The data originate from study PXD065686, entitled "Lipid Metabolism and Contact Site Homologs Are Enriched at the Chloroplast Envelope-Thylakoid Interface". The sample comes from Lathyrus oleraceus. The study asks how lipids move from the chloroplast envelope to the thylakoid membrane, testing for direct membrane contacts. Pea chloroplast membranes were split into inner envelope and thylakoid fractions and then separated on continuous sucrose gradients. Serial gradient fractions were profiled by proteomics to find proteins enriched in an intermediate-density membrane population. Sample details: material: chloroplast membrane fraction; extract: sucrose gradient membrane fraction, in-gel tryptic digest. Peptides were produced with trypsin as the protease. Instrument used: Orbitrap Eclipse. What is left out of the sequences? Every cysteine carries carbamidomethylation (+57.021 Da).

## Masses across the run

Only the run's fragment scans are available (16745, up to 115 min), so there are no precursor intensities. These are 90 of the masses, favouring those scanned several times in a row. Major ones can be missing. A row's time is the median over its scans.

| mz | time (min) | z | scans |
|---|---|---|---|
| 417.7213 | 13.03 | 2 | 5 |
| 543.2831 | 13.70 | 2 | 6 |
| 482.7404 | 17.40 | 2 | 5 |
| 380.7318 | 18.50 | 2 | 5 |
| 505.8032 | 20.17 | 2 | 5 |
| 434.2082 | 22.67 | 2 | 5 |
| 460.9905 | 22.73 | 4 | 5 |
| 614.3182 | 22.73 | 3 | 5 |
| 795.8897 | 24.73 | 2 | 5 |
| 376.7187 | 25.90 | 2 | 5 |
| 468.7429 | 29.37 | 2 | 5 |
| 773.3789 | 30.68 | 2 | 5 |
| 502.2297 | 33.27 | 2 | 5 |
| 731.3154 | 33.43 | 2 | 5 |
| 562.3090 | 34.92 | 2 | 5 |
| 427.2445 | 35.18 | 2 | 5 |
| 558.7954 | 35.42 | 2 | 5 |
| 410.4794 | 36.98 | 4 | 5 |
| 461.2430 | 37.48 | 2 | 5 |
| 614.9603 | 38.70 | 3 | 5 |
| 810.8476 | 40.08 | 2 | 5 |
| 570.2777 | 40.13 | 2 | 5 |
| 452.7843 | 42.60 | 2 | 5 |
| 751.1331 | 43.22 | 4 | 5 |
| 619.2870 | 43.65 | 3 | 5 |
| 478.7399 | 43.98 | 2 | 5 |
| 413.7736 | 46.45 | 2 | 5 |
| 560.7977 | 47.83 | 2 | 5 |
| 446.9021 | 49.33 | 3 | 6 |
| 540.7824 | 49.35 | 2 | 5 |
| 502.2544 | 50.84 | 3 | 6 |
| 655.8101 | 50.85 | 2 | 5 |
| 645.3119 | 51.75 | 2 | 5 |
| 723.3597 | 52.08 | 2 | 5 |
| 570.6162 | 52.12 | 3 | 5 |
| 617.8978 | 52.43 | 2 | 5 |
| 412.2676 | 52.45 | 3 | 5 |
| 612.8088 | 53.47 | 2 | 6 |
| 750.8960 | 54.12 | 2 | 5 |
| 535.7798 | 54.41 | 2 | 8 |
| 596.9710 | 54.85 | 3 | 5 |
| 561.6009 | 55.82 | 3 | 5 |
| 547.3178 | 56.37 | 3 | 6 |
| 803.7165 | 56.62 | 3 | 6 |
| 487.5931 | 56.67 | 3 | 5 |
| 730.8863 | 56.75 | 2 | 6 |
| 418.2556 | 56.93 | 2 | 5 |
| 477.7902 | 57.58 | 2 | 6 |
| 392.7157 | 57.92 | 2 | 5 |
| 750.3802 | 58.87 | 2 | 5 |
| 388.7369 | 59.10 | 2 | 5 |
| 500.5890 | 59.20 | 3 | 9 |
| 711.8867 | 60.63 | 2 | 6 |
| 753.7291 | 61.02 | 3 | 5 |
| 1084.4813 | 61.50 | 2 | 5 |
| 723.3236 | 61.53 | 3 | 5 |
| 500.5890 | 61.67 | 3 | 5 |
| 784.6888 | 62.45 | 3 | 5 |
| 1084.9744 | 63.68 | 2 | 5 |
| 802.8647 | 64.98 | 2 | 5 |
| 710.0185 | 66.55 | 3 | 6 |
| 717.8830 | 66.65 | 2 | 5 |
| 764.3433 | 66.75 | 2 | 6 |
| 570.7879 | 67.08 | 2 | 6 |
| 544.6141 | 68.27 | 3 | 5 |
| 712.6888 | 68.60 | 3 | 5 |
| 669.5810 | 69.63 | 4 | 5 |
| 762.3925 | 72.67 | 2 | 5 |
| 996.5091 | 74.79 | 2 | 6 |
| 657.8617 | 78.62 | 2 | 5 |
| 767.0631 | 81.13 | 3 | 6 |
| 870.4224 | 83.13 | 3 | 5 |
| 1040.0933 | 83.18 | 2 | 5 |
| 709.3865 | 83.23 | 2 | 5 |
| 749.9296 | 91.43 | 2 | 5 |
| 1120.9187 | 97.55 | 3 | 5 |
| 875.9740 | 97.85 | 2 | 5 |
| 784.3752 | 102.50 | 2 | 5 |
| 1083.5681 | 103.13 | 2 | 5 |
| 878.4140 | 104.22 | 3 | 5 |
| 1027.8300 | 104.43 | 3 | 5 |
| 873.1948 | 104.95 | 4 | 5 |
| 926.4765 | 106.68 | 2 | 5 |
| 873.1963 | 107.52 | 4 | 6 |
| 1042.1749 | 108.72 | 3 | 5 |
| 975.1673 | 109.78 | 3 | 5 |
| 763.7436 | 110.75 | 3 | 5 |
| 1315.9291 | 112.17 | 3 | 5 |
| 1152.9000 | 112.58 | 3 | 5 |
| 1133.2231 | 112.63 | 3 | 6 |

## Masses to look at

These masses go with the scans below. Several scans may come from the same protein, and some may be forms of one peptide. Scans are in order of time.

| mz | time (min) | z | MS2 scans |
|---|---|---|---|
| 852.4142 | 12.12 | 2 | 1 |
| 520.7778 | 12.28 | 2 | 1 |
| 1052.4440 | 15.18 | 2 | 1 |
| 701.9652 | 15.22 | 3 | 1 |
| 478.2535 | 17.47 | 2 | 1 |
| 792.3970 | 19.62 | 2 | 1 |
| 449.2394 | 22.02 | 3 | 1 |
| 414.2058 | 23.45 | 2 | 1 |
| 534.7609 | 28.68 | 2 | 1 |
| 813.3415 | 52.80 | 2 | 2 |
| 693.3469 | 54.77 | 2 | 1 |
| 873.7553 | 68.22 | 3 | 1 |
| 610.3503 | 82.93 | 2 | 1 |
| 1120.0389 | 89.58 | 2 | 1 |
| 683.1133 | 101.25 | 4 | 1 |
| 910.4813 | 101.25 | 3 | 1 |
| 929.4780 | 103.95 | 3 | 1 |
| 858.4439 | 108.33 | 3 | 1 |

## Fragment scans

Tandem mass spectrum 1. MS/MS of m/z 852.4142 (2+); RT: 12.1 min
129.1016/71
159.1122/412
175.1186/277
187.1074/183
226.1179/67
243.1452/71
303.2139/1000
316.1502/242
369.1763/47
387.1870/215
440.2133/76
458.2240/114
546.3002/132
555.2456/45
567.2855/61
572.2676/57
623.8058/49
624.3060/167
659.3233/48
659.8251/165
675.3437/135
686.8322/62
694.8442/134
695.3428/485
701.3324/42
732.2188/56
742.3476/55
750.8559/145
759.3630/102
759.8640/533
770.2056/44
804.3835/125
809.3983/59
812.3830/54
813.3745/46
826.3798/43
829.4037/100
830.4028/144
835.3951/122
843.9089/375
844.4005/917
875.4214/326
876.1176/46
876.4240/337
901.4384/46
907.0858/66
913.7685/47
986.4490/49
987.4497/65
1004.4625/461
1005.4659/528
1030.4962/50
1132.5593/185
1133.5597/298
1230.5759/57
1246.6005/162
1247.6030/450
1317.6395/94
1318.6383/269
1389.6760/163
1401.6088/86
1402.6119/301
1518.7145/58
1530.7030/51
Assignments: 175.1186 y(1), 303.2139 y(2), 546.3002 y(4), 675.3437 y(5), 804.3835 y(6), 875.4214 y(7), 1004.4625 y(8), 1132.5593 y(9), 1246.6005 y(10), 623.8058 y(10)²⁺, 1317.6395 y(11), 659.3233 y(11)²⁺, 694.8442 y(12)²⁺, 759.3630 y(13)²⁺, 187.1074 b(2), 316.1502 b(3), 387.1870 b(4), 458.2240 b(5), 572.2676 b(6), 829.4037 b(8), 1401.6088 b(13), 986.4490 y(8)-H2O, 750.8559 y(13)-NH3²⁺, 369.1763 b(4)-H2O, 440.2133 b(5)-H2O, 555.2456 b(6)-NH3, 812.3830 b(8)-NH3, 159.1122 a(2), 243.1452 internal-NK, 876.4240 y(7)+i, 1005.4659 y(8)+i
Assignment: SVEAANKEAEEQDKR 99%

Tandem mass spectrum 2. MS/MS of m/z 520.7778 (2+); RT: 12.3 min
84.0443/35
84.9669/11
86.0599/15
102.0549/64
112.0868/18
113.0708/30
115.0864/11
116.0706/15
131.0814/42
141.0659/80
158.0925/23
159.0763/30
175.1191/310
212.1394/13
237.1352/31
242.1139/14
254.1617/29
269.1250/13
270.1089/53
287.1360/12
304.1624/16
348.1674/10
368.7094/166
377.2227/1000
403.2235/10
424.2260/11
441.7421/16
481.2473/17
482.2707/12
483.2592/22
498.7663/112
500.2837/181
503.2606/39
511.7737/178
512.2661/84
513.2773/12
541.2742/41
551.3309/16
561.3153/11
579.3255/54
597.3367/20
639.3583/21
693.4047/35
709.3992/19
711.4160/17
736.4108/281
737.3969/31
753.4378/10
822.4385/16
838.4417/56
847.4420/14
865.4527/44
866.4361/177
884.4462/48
Assignments: 175.1191 y(1), 304.1624 y(2), 500.2837 y(4), 753.4378 y(6), 377.2227 y(6)²⁺, 441.7421 y(7)²⁺, 159.0763 b(2), 541.2742 b(5), 737.3969 b(7), 866.4361 b(8), 158.0925 y(1)-NH3, 287.1360 y(2)-NH3, 482.2707 y(4)-H2O, 483.2592 y(4)-NH3, 639.3583 y(5)-NH3, 736.4108 y(6)-NH3, 368.7094 y(6)-NH3²⁺, 865.4527 y(7)-NH3, 141.0659 b(2)-H2O, 270.1089 b(3)-H2O, 131.0814 a(2), 513.2773 a(5), 709.3992 a(7), 838.4417 a(8), 511.7737 p-H2O²⁺, 512.2661 p-NH3²⁺, 254.1617 internal-PR, 579.3255 internal-PRPVE, 84.0443 imm E-H2O, 102.0549 imm E, 112.0868 imm R-NH3
Assignment: GTEPRPVER 99%

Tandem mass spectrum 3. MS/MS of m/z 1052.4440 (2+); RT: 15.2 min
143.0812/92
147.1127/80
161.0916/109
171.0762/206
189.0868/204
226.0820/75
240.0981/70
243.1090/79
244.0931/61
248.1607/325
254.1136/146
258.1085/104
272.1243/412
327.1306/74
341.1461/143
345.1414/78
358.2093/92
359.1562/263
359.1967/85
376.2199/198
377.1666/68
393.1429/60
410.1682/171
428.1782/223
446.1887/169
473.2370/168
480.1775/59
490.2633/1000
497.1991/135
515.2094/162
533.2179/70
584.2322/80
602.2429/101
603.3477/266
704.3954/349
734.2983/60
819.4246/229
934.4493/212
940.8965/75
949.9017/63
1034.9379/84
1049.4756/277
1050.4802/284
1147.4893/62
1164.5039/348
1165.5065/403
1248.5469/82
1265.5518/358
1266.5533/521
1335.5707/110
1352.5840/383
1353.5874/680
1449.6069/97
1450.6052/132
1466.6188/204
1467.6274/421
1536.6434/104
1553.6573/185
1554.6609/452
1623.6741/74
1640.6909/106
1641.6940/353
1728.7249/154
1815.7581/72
Assignments: 147.1127 y(1), 248.1607 y(2), 376.2199 y(3), 490.2633 y(4), 603.3477 y(5), 704.3954 y(6), 819.4246 y(7), 934.4493 y(8), 1049.4756 y(9), 1164.5039 y(10), 1265.5518 y(11), 1352.5840 y(12), 1466.6188 y(13), 1553.6573 y(14), 1640.6909 y(15), 189.0868 b(2), 377.1666 b(4), 358.2093 y(3)-H2O, 359.1967 y(3)-NH3, 473.2370 y(4)-NH3, 1449.6069 y(13)-NH3, 1536.6434 y(14)-NH3, 1623.6741 y(15)-NH3, 171.0762 b(2)-H2O, 272.1243 b(3)-H2O, 359.1562 b(4)-H2O, 446.1887 b(5)-H2O, 533.2179 b(6)-H2O, 734.2983 b(8)-H2O, 161.0916 a(2), 243.1090 internal-NQ, 1050.4802 y(9)+i, 1165.5065 y(10)+i, 1266.5533 y(11)+i, 1450.6052 y(13)-NH3+i
Assignment: STTSSSSNSTDDDDTINQTK 99%

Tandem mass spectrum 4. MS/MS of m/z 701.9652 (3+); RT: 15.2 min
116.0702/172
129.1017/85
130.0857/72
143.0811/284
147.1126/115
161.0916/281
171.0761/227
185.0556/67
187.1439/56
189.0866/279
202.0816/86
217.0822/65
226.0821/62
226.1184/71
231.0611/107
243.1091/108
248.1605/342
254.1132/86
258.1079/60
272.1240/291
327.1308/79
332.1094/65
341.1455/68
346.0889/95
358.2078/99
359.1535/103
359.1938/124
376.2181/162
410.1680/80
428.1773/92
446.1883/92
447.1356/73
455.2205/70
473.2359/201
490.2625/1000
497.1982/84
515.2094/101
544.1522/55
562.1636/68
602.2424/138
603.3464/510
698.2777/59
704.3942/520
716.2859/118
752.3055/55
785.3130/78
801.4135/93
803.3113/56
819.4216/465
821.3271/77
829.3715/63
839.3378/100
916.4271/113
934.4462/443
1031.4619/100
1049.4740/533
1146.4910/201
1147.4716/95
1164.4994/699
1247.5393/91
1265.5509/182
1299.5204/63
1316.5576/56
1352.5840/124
Same neutral mass as scan 3, in a different charge state and at about the same time. The peaks in common include scan 3's y(5), y(6), y(7), y(8), y(9), y(10), y(11) and y(12).
Assignments: 147.1126 y(1), 248.1605 y(2), 376.2181 y(3), 490.2625 y(4), 603.3464 y(5), 704.3942 y(6), 819.4216 y(7), 934.4462 y(8), 1049.4740 y(9), 1164.4994 y(10), 1265.5509 y(11), 1352.5840 y(12), 189.0866 b(2), 752.3055 b(8), 839.3378 b(9), 129.1017 y(1)-H2O, 130.0857 y(1)-NH3, 116.0702 y(2)-NH3²⁺, 358.2078 y(3)-H2O, 359.1938 y(3)-NH3, 473.2359 y(4)-NH3, 801.4135 y(7)-H2O, 1031.4619 y(9)-H2O, 1146.4910 y(10)-H2O, 1147.4716 y(10)-NH3, 1247.5393 y(11)-H2O, 171.0761 b(2)-H2O, 272.1240 b(3)-H2O, 359.1535 b(4)-H2O, 446.1883 b(5)-H2O, 821.3271 b(9)-H2O, 161.0916 a(2), 202.0816 internal-SN, 217.0822 internal-TD, 231.0611 internal-DD, 243.1091 internal-NQ, 332.1094 internal-TDD, 346.0889 internal-DDD, 447.1356 internal-TDDD
Assignment: STTSSSSNSTDDDDTINQTK 99%

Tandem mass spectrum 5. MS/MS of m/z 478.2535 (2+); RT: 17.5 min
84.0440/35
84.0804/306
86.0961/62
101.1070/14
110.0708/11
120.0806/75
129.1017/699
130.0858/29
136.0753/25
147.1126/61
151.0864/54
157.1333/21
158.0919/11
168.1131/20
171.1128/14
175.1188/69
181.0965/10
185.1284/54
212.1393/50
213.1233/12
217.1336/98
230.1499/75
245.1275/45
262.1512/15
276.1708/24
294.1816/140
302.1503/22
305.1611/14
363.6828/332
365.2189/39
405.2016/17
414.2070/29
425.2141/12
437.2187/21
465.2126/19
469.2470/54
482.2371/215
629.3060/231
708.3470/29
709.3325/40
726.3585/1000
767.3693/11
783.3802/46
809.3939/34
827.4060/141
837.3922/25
Assignments: 175.1188 y(1), 262.1512 y(2), 425.2141 y(3), 482.2371 y(4), 629.3060 y(5), 726.3585 y(6), 363.6828 y(6)²⁺, 827.4060 y(7), 414.2070 y(7)²⁺, 230.1499 b(2), 158.0919 y(1)-NH3, 245.1275 y(2)-NH3, 465.2126 y(4)-NH3, 708.3470 y(6)-H2O, 709.3325 y(6)-NH3, 809.3939 y(7)-H2O, 405.2016 y(7)-H2O²⁺, 212.1393 b(2)-H2O, 213.1233 b(2)-NH3, 101.1070 a(1), 469.2470 p-H2O²⁺, 302.1503 internal-PFG, 84.0804 imm K-NH3, 120.0806 imm F, 136.0753 imm Y
Assignment: KTPFGYSR 99%

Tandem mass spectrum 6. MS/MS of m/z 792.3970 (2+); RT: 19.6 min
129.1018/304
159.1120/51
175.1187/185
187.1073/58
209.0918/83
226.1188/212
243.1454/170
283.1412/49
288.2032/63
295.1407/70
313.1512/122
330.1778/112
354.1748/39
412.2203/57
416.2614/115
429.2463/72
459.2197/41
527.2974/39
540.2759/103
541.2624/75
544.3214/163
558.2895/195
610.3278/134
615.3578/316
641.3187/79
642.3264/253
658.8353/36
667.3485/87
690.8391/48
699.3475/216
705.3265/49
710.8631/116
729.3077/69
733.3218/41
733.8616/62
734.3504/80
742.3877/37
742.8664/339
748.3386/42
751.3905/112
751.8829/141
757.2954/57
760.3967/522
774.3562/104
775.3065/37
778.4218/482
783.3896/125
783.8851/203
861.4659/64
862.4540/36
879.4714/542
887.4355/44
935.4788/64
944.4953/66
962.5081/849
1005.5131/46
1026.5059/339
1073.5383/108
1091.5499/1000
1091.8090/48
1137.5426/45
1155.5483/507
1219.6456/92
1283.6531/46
Assignments: 175.1187 y(1), 288.2032 y(2), 416.2614 y(3), 544.3214 y(4), 615.3578 y(5), 778.4218 y(6), 879.4714 y(7), 1026.5059 y(8), 1155.5483 y(9), 1283.6531 y(10), 642.3264 y(10)²⁺, 699.3475 y(11)²⁺, 742.8664 y(12)²⁺, 187.1073 b(2), 429.2463 b(4), 558.2895 b(5), 705.3265 b(6), 527.2974 y(4)-NH3, 861.4659 y(7)-H2O, 962.5081 y(8)-CH4SO, 1091.5499 y(9)-CH4SO, 1137.5426 y(9)-H2O, 1219.6456 y(10)-CH4SO, 610.3278 y(10)-CH4SO²⁺, 667.3485 y(11)-CH4SO²⁺, 690.8391 y(11)-NH3²⁺, 710.8631 y(12)-CH4SO²⁺, 733.8616 y(12)-H2O²⁺, 734.3504 y(12)-NH3²⁺, 283.1412 b(3)-H2O, 412.2203 b(4)-NH3, 540.2759 b(5)-H2O, 541.2624 b(5)-NH3, 159.1120 a(2), 760.3967 p-CH4SO²⁺, 783.3896 p-H2O²⁺, 783.8851 p-NH3²⁺, 243.1454 internal-NK, 330.1778 internal-SNK, 459.2197 internal-SNKE
Assignment: VSNKEM[+15.9949]TYAQQLR 99%

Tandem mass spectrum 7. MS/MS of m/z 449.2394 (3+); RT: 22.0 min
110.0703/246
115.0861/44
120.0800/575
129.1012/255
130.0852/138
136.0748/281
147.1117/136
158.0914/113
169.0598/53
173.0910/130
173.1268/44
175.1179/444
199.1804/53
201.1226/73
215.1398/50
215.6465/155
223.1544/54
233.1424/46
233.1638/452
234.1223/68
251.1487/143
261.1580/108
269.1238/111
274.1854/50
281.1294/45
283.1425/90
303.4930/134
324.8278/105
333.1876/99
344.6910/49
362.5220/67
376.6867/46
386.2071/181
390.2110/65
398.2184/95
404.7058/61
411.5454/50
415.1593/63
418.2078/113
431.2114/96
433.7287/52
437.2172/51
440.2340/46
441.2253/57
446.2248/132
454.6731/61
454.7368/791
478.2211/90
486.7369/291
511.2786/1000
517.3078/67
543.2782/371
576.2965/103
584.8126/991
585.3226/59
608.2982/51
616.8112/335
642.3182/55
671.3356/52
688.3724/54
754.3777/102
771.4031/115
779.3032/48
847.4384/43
Assignments: 175.1179 y(1), 215.6465 y(3)²⁺, 688.3724 y(5), 344.6910 y(5)²⁺, 418.2078 y(6)²⁺, 486.7369 y(7)²⁺, 324.8278 y(7)³⁺, 543.2782 y(8)²⁺, 362.5220 y(8)³⁺, 616.8112 y(9)²⁺, 411.5454 y(9)³⁺, 261.1580 b(2), 158.0914 y(1)-NH3, 771.4031 y(6)-CH4SO, 386.2071 y(6)-CH4SO²⁺, 454.7368 y(7)-CH4SO²⁺, 478.2211 y(7)-NH3²⁺, 511.2786 y(8)-CH4SO²⁺, 584.8126 y(9)-CH4SO²⁺, 608.2982 y(9)-NH3²⁺, 233.1638 a(2), 398.2184 internal-FLH, 110.0703 imm H, 120.0800 imm F
Assignment: IFLHM[+15.9949]EEVRR 99%

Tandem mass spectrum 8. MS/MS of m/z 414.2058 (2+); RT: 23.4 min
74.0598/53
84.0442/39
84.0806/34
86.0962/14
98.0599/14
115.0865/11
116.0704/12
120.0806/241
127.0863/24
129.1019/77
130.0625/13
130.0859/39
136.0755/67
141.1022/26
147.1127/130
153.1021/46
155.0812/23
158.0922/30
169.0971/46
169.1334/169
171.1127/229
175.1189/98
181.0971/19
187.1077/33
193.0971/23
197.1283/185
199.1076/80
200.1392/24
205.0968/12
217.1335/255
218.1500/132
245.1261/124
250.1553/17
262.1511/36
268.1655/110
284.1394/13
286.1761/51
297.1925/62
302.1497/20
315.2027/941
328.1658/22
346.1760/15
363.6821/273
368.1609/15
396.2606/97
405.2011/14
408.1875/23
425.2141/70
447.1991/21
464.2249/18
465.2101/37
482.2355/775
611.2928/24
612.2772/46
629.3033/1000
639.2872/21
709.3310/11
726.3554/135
Compared with scan 5, the neutral mass is about 128.10 Da lighter. The peaks in common include that scan's y(1), y(2), y(3), y(4), y(5), y(6) and y(6)²⁺.
Assignments: 175.1189 y(1), 262.1511 y(2), 425.2141 y(3), 482.2355 y(4), 629.3033 y(5), 726.3554 y(6), 363.6821 y(6)²⁺, 199.1076 b(2), 346.1760 b(3), 158.0922 y(1)-NH3, 245.1261 y(2)-NH3, 408.1875 y(3)-NH3, 464.2249 y(4)-H2O, 465.2101 y(4)-NH3, 611.2928 y(5)-H2O, 612.2772 y(5)-NH3, 709.3310 y(6)-NH3, 181.0971 b(2)-H2O, 328.1658 b(3)-H2O, 74.0598 a(1), 171.1127 a(2), 405.2011 p-H2O²⁺, 205.0968 internal-FG, 302.1497 internal-PFG, 368.1609 internal-FGY, 120.0806 imm F, 136.0755 imm Y
Assignment: TPFGYSR 99%

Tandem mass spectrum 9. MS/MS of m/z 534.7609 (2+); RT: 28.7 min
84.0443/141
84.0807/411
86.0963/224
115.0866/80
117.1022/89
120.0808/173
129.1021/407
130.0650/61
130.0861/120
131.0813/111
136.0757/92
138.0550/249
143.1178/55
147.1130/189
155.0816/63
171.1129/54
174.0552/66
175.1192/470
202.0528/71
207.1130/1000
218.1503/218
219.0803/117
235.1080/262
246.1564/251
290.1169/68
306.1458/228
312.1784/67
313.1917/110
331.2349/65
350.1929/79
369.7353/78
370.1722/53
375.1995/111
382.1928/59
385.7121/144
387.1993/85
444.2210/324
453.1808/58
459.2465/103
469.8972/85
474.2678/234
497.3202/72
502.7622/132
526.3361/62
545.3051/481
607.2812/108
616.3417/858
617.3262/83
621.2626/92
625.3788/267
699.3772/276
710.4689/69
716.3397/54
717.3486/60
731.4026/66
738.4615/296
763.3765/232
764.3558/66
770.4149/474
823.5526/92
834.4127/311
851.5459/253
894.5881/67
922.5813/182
Assignments: 175.1192 y(1), 246.1564 y(2), 375.1995 y(3), 474.2678 y(4), 545.3051 y(5), 616.3417 y(6), 763.3765 y(7), 382.1928 y(7)²⁺, 834.4127 y(8), 235.1080 b(2), 306.1458 b(3), 453.1808 b(4), 699.3772 y(7)-CH4SO, 350.1929 y(7)-CH4SO²⁺, 770.4149 y(8)-CH4SO, 207.1130 a(2), 502.7622 p-CH4SO²⁺, 143.1178 internal-AV-CO, 171.1129 internal-AV, 219.0803 internal-AM[+15.9949], 290.1169 internal-AM[+15.9949]A, 84.0443 imm E-H2O, 120.0808 imm F
Assignment: SFAM[+15.9949]AAVEAR 99%

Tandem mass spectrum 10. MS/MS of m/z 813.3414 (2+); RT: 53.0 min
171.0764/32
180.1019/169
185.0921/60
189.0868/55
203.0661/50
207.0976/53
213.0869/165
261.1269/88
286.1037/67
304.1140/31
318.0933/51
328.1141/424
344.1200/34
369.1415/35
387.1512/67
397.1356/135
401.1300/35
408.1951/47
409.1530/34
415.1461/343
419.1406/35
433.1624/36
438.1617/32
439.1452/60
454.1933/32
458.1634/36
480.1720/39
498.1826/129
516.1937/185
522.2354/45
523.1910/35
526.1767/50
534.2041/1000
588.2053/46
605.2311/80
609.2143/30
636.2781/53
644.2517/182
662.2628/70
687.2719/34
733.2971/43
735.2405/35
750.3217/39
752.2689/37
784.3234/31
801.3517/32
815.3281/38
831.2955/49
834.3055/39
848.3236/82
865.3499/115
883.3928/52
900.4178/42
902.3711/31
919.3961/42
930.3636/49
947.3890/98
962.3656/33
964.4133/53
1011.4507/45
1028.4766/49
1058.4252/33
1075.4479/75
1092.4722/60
Assignments: 207.0976 y(2), 534.2041 y(5), 662.2628 y(6), 261.1269 b(2), 408.1951 b(3), 522.2354 b(4), 636.2781 b(5), 750.3217 b(6), 865.3499 b(7), 964.4133 b(8), 1092.4722 b(9), 189.0868 y(2)-H2O, 304.1140 y(3)-H2O, 419.1406 y(4)-H2O, 516.1937 y(5)-H2O, 644.2517 y(6)-H2O, 733.2971 b(6)-NH3, 801.3517 b(7)-CH4SO, 848.3236 b(7)-NH3, 900.4178 b(8)-CH4SO, 947.3890 b(8)-NH3, 1028.4766 b(9)-CH4SO, 1075.4479 b(9)-NH3, 185.0921 internal-PD-CO, 203.0661 internal-DS, 213.0869 internal-PD, 318.0933 internal-DDS, 328.1141 internal-PDD, 344.1200 internal-NND, 409.1530 internal-M[+15.9949]FN, 415.1461 internal-PDDS, 458.1634 internal-NNND
Assignment: IM[+15.9949]FNNNDVQPDDST 99%

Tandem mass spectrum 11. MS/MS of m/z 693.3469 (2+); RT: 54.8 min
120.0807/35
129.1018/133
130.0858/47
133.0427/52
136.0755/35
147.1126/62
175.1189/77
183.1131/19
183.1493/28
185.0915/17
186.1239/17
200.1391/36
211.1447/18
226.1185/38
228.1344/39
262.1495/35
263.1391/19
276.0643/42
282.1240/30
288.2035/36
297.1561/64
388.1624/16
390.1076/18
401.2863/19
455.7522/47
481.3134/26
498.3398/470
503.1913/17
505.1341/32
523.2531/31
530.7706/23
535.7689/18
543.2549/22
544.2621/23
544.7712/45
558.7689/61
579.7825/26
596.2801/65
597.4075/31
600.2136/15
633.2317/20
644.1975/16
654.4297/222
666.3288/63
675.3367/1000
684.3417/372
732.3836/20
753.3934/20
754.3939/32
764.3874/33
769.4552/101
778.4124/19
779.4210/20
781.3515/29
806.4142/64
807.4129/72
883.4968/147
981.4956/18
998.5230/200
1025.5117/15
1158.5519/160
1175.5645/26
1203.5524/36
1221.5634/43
Assignments: 175.1189 y(1), 288.2035 y(2), 401.2863 y(3), 498.3398 y(4), 597.4075 y(5), 654.4297 y(6), 769.4552 y(7), 883.4968 y(8), 998.5230 y(9), 1158.5519 y(10), 579.7825 y(10)²⁺, 228.1344 b(3), 388.1624 b(4), 503.1913 b(5), 481.3134 y(4)-NH3, 981.4956 y(9)-NH3, 600.2136 b(6)-NH3, 200.1391 a(3), 684.3417 p-H2O²⁺, 183.1493 internal-PI-CO, 211.1447 internal-PI, 276.0643 internal-CD, 390.1076 internal-CDN, 505.1341 internal-CDNN[+0.9840], 133.0427 imm C(cam)
Assignment: AGVCDNN[+0.9840]GVPIIR 99%

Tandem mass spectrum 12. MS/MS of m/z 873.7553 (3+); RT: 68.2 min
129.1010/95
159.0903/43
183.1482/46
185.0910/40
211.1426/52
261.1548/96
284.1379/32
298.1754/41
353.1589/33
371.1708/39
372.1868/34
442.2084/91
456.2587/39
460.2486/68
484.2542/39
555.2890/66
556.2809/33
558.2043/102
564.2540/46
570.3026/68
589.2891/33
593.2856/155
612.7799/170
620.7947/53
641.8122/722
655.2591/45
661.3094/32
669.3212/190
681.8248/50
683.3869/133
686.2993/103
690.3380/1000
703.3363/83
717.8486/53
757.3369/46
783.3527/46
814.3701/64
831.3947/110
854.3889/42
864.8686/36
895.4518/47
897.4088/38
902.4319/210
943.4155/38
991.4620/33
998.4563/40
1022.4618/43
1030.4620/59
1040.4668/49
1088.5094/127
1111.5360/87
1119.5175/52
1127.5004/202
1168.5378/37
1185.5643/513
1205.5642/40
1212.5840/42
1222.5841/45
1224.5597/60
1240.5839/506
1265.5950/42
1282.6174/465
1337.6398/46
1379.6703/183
Assignments: 261.1548 y(2), 460.2486 y(4), 589.2891 y(5), 703.3363 y(6), 831.3947 y(7), 902.4319 y(8), 1088.5094 y(9), 1185.5643 y(10), 593.2856 y(10)²⁺, 1282.6174 y(11), 641.8122 y(11)²⁺, 1379.6703 y(12), 690.3380 y(12)²⁺, 211.1426 b(2), 298.1754 b(3), 484.2542 b(4), 555.2890 b(5), 683.3869 b(6), 1111.5360 b(10), 1240.5839 b(11), 620.7947 b(11)²⁺, 1337.6398 b(12), 669.3212 b(12)²⁺, 717.8486 b(13)²⁺, 129.1010 y(1)-H2O, 372.1868 y(3)-NH3, 814.3701 y(7)-NH3, 1168.5378 y(10)-NH3, 1265.5950 y(11)-NH3, 681.8248 y(12)-NH3²⁺, 854.3889 y(15)-NH3²⁺, 183.1482 a(2), 456.2587 a(4), 1212.5840 a(11), 185.0910 internal-PS, 284.1379 internal-PW, 353.1589 internal-PSW-H2O, 371.1708 internal-PSW, 442.2084 internal-PSWA, 558.2043 internal-PDSEE, 570.3026 internal-PSWAK, 655.2591 internal-PDSEEP, 159.0903 imm W
Assignment: IPSWAKPDSEEPPPWAQNEAQNK 99%

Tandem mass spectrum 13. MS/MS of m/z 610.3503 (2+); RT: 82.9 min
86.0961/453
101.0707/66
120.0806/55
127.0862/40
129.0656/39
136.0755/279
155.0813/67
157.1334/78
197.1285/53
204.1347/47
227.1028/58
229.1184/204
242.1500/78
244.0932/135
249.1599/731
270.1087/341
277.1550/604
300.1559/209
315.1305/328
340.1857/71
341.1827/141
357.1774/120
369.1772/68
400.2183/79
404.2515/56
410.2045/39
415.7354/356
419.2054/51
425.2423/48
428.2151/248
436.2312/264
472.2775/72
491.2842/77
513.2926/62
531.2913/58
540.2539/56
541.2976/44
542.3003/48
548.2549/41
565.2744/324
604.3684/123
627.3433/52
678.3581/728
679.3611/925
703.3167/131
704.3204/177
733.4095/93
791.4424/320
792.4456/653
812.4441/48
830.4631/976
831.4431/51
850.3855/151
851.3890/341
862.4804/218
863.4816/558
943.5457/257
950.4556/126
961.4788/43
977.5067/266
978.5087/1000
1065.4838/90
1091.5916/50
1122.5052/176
Assignments: 204.1347 y(2), 404.2515 y(4), 491.2842 y(5), 604.3684 y(6), 733.4095 y(7), 830.4631 y(8), 415.7354 y(8)²⁺, 943.5457 y(9), 472.2775 y(9)²⁺, 277.1550 b(2), 249.1599 a(2), 340.1857 internal-LPE, 86.0961 imm L/I, 136.0755 imm Y
Assignment: YLLPELSSIGK 99%
Another precursor seems to contribute: GAIDAIIENRF [z=2] - 129.0656 b(2), 242.1500 b(3), 357.1774 b(4), 428.2151 b(5), 436.2312 y(3), 541.2976 b(6), 565.2744 y(4), 678.3581 y(5), 791.4424 y(6), 862.4804 y(7), 977.5067 y(8)

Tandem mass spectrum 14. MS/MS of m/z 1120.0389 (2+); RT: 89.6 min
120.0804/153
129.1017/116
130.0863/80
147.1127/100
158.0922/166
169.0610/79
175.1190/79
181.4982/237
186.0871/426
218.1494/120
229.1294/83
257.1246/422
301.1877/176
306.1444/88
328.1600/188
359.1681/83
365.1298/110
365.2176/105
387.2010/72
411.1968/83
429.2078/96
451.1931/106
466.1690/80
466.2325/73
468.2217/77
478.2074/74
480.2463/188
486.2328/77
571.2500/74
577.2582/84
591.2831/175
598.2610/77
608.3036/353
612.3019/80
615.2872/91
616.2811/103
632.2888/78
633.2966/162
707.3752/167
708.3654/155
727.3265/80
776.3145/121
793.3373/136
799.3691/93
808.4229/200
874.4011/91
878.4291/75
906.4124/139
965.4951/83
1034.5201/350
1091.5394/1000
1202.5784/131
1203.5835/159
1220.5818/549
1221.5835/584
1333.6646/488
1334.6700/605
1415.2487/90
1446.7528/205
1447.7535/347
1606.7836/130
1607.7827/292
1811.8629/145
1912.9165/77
Assignments: 147.1127 y(1), 218.1494 y(2), 365.2176 y(3), 480.2463 y(4), 608.3036 y(5), 707.3752 y(6), 808.4229 y(7), 1034.5201 y(9), 1091.5394 y(10), 1220.5818 y(11), 1333.6646 y(12), 1446.7528 y(13), 1606.7836 y(14), 186.0871 b(2), 257.1246 b(3), 328.1600 b(4), 429.2078 b(5), 486.2328 b(6), 633.2966 b(7), 793.3373 b(8), 906.4124 b(9), 129.1017 y(1)-H2O, 130.0863 y(1)-NH3, 591.2831 y(5)-NH3, 1202.5784 y(11)-H2O, 169.0610 b(2)-NH3, 411.1968 b(5)-H2O, 468.2217 b(6)-H2O, 615.2872 b(7)-H2O, 616.2811 b(7)-NH3, 776.3145 b(8)-NH3, 158.0922 a(2), 229.1294 a(3), 306.1444 internal-TGF, 365.1298 internal-GFC, 120.0804 imm F, 1203.5835 y(11)-H2O+i, 1221.5835 y(11)+i, 1334.6700 y(12)+i, 1447.7535 y(13)+i
Assignment: NAAATGFCIIEGPETVQDFAK 99%

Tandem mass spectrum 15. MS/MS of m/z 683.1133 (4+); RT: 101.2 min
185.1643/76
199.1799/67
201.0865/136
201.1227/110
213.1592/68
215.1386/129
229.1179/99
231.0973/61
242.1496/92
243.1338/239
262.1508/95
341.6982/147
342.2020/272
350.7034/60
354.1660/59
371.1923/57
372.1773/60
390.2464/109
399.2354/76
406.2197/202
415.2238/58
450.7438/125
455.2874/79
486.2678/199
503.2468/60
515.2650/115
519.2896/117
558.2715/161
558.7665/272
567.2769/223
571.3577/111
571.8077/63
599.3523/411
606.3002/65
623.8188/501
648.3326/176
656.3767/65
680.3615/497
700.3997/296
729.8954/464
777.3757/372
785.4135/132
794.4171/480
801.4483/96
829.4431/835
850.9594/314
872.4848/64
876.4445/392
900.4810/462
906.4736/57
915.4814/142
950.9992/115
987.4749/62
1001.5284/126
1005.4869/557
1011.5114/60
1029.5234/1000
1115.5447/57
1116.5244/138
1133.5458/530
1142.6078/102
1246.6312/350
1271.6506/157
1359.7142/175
Assignments: 262.1508 y(2), 390.2464 y(3), 519.2896 y(4), 648.3326 y(5), 777.3757 y(6), 876.4445 y(7), 1005.4869 y(8), 503.2468 y(8)²⁺, 1133.5458 y(9), 567.2769 y(9)²⁺, 1246.6312 y(10), 623.8188 y(10)²⁺, 1359.7142 y(11), 680.3615 y(11)²⁺, 729.8954 y(12)²⁺, 794.4171 y(13)²⁺, 850.9594 y(14)²⁺, 915.4814 y(15)²⁺, 950.9992 y(16)²⁺, 399.2354 b(3), 486.2678 b(4), 599.3523 b(5), 700.3997 b(6), 350.7034 b(6)²⁺, 829.4431 b(7), 415.2238 b(7)²⁺, 900.4810 b(8), 450.7438 b(8)²⁺, 1029.5234 b(9), 515.2650 b(9)²⁺, 1142.6078 b(10), 571.8077 b(10)²⁺, 1271.6506 b(11), 987.4749 y(8)-H2O, 1115.5447 y(9)-H2O, 1116.5244 y(9)-NH3, 558.2715 y(9)-H2O²⁺, 558.7665 y(9)-NH3²⁺, 785.4135 y(13)-H2O²⁺, 906.4736 y(15)-H2O²⁺, 341.6982 b(6)-H2O²⁺, 406.2197 b(7)-H2O²⁺, 1011.5114 b(9)-H2O, 571.3577 a(5), 801.4483 a(7), 872.4848 a(8), 1001.5284 a(9), 185.1643 internal-VL-CO, 201.0865 internal-EA, 201.1227 internal-SL, 213.1592 internal-VL, 215.1386 internal-LT, 229.1179 internal-EV, 231.0973 internal-TE, 242.1496 internal-LQ, 243.1338 internal-LE, 342.2020 internal-LEV, 354.1660 internal-ELE-H2O, 371.1923 internal-LQE, 372.1773 internal-ELE, 455.2874 internal-LEVL
Assignment: RLESLTEAELEVLLQEVEEEKSR 99%

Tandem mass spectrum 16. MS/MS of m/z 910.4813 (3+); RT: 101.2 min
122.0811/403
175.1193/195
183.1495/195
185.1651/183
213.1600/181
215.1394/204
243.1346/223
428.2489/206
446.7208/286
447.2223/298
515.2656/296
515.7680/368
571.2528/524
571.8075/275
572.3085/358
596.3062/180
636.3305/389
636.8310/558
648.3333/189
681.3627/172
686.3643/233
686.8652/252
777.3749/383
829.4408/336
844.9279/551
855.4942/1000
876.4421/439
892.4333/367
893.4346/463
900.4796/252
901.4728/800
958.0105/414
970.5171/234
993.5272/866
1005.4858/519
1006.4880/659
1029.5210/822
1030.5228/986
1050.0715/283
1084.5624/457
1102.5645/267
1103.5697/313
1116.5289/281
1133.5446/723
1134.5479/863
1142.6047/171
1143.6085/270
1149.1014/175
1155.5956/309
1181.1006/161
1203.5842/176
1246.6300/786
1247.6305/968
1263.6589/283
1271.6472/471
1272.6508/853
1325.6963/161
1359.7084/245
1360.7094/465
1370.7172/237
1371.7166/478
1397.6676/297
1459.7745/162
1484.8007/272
The same neutral mass as scan 15, in a different charge state and at about the same time. Recurring here: scan 15's b(11), y(5), y(6), y(7), y(8), y(9), y(10) and y(11).
Assignments: 175.1193 y(1), 648.3333 y(5), 777.3749 y(6), 876.4421 y(7), 1005.4858 y(8), 1133.5446 y(9), 1246.6300 y(10), 1359.7084 y(11), 829.4408 b(7), 900.4796 b(8), 1029.5210 b(9), 515.2656 b(9)²⁺, 1142.6047 b(10), 571.8075 b(10)²⁺, 1271.6472 b(11), 636.3305 b(11)²⁺, 1370.7172 b(12), 515.7680 b(9)²⁺+i, 572.3085 b(10)²⁺+i, 636.8310 b(11)²⁺+i, 1030.5228 b(9)+i, 1134.5479 y(9)+i, 1247.6305 y(10)+i
Assignment: RLESLTEAELEVLLQEVEEEKSR 99%

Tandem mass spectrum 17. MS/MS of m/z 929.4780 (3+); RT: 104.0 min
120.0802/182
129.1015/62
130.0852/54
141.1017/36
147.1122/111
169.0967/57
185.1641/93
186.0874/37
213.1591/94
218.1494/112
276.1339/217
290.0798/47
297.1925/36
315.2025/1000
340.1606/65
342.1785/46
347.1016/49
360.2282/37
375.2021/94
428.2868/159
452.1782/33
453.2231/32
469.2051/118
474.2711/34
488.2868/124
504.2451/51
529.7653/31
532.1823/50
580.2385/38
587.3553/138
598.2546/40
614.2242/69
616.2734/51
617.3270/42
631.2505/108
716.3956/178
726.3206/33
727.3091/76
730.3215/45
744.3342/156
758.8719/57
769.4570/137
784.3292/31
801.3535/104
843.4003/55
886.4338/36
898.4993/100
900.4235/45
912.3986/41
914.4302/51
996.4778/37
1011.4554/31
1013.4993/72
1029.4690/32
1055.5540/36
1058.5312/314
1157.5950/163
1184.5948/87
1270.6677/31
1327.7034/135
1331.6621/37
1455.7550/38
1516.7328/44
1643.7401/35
Assignments: 147.1122 y(1), 218.1494 y(2), 315.2025 y(3), 428.2868 y(4), 769.4570 y(8), 898.4993 y(9), 1058.5312 y(10), 529.7653 y(10)²⁺, 1157.5950 y(11), 1270.6677 y(12), 1327.7034 y(13), 1455.7550 y(14), 213.1591 b(2), 360.2282 b(3), 488.2868 b(4), 587.3553 b(5), 716.3956 b(6), 1055.5540 b(9), 1184.5948 b(10), 1331.6621 b(11), 1516.7328 b(13), 129.1015 y(1)-H2O, 130.0852 y(1)-NH3, 297.1925 y(3)-H2O, 185.1641 a(2), 141.1017 internal-PA-CO, 169.0967 internal-PA, 186.0874 internal-QG, 276.1339 internal-FQ, 290.0798 internal-CE, 340.1606 internal-PNQ, 342.1785 internal-GANV, 347.1016 internal-CEG, 375.2021 internal-VFQ, 469.2051 internal-EPNQ, 474.2711 internal-VFQV, 504.2451 internal-FQVE, 616.2734 internal-PNQEF, 744.3342 internal-PNQEFQ, 120.0802 imm F
Assignment: LVFQVEPNQEFQGLVCEGANVIPAK 99%

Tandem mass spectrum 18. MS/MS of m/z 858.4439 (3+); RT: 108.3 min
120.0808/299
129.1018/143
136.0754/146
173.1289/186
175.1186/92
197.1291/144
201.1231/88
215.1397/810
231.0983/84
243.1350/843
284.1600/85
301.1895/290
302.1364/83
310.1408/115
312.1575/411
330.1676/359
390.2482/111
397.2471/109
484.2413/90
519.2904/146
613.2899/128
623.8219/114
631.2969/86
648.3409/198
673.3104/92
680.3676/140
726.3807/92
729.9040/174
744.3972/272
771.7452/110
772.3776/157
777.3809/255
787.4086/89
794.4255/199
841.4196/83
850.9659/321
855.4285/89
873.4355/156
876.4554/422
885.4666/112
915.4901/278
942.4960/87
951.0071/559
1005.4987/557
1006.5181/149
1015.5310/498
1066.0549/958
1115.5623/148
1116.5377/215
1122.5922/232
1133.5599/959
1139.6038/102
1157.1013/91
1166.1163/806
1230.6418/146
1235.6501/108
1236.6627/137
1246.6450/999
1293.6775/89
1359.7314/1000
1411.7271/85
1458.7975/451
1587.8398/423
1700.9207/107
Against scan 16, this peptide measures about 156.11 Da lighter. Shared peaks include that scan's y(1), y(5), y(6), y(7), y(8), y(9), y(10) and y(11).
Assignments: 175.1186 y(1), 390.2482 y(3), 519.2904 y(4), 648.3409 y(5), 777.3809 y(6), 876.4554 y(7), 1005.4987 y(8), 1133.5599 y(9), 1246.6450 y(10), 623.8219 y(10)²⁺, 1359.7314 y(11), 680.3676 y(11)²⁺, 1458.7975 y(12), 729.9040 y(12)²⁺, 1587.8398 y(13), 794.4255 y(13)²⁺, 1700.9207 y(14), 850.9659 y(14)²⁺, 915.4901 y(15)²⁺, 951.0071 y(16)²⁺, 1015.5310 y(17)²⁺, 1066.0549 y(18)²⁺, 1122.5922 y(19)²⁺, 1166.1163 y(20)²⁺, 1230.6418 y(21)²⁺, 243.1350 b(2), 330.1676 b(3), 744.3972 b(7), 873.4355 b(8), 1115.5623 b(10), 1116.5377 y(9)-NH3, 942.4960 y(16)-NH3²⁺, 1006.5181 y(17)-H2O²⁺, 1157.1013 y(20)-H2O²⁺, 312.1575 b(3)-H2O, 726.3807 b(7)-H2O, 855.4285 b(8)-H2O, 215.1397 a(2), 231.0983 internal-TE, 302.1364 internal-TEA
Assignment: LESLTEAELEVLLQEVEEEKSR 99%

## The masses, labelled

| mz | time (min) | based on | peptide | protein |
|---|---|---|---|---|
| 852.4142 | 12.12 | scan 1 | SVEAANKEAEEQDKR | Uncharacterized protein (A0A9D5B1U6) |
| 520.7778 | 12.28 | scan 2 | GTEPRPVER | NAD(P)H-quinone oxidoreductase subunit M, chloroplastic (A0A9D5AC36) |
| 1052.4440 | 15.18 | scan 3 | STTSSSSNSTDDDDTINQTK | Uncharacterized protein (A0A9D4ZRL5) |
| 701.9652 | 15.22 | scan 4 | STTSSSSNSTDDDDTINQTK | Uncharacterized protein (A0A9D4ZRL5) |
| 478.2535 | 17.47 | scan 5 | KTPFGYSR | Uncharacterized protein (A0A9D4ZRL5) |
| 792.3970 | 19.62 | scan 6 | VSNKEM[+15.9949]TYAQQLR | Uncharacterized protein (A0A9D4ZRL5) |
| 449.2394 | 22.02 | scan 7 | IFLHM[+15.9949]EEVRR | Uncharacterized protein (A0A9D4VUZ6) |
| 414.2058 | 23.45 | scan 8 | TPFGYSR | Uncharacterized protein (A0A9D4ZRL5) |
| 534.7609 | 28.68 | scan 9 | SFAM[+15.9949]AAVEAR | Clp R domain-containing protein (A0A9D4YIS2) |
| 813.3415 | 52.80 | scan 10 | IM[+15.9949]FNNNDVQPDDST | NAD(P)H-quinone oxidoreductase subunit M, chloroplastic (A0A9D5AC36) |
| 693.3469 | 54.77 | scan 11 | AGVCDNN[+0.9840]GVPIIR | Outer envelope protein 80 (A0A9D4X4X6) |
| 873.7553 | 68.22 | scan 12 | IPSWAKPDSEEPPPWAQNEAQNK | Uncharacterized protein (A0A9D5B1U6) |
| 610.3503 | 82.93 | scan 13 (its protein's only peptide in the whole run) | YLLPELSSIGK | Protein ABA DEFICIENT 4 (A0A9D5B3F8) (rests on one peptide) |
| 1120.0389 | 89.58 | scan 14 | NAAATGFCIIEGPETVQDFAK | Uncharacterized protein (A0A9D4VUZ6) |
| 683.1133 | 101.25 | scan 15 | RLESLTEAELEVLLQEVEEEKSR | Uncharacterized protein (A0A9D4ZRL5) |
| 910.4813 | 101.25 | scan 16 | RLESLTEAELEVLLQEVEEEKSR | Uncharacterized protein (A0A9D4ZRL5) |
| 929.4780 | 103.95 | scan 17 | LVFQVEPNQEFQGLVCEGANVIPAK | Outer envelope protein 80 (A0A9D4X4X6) |
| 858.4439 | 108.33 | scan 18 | LESLTEAELEVLLQEVEEEKSR | Uncharacterized protein (A0A9D4ZRL5) |

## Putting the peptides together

- Scans 1 and 12: 2 peptides of Uncharacterized protein (KIW84_032151, A0A9D5B1U6). These scans cover residues 69-91 and 164-178 of its 182 residues.
- Scans 2 and 10: 2 peptides of NAD(P)H-quinone oxidoreductase subunit M, chloroplastic (KIW84_052564, A0A9D5AC36). These scans cover residues 67-75 and 201-214 of its 214 residues.
- Scans 3, 4, 5, 6, 8, 15, 16 and 18: 6 peptides of Uncharacterized protein (KIW84_070030, A0A9D4ZRL5). These scans cover residues 64-83, 86-93, 148-160 and 170-192 of its 192 residues.
- Scans 7 and 14: 2 peptides of Uncharacterized protein (KIW84_074752, A0A9D4VUZ6). These scans cover residues 68-88 and 105-114 of its 318 residues.
- Scans 11 and 17: 2 peptides of Outer envelope protein 80 (KIW84_057916, A0A9D4X4X6). These scans cover residues 202-226 and 490-502 of its 700 residues.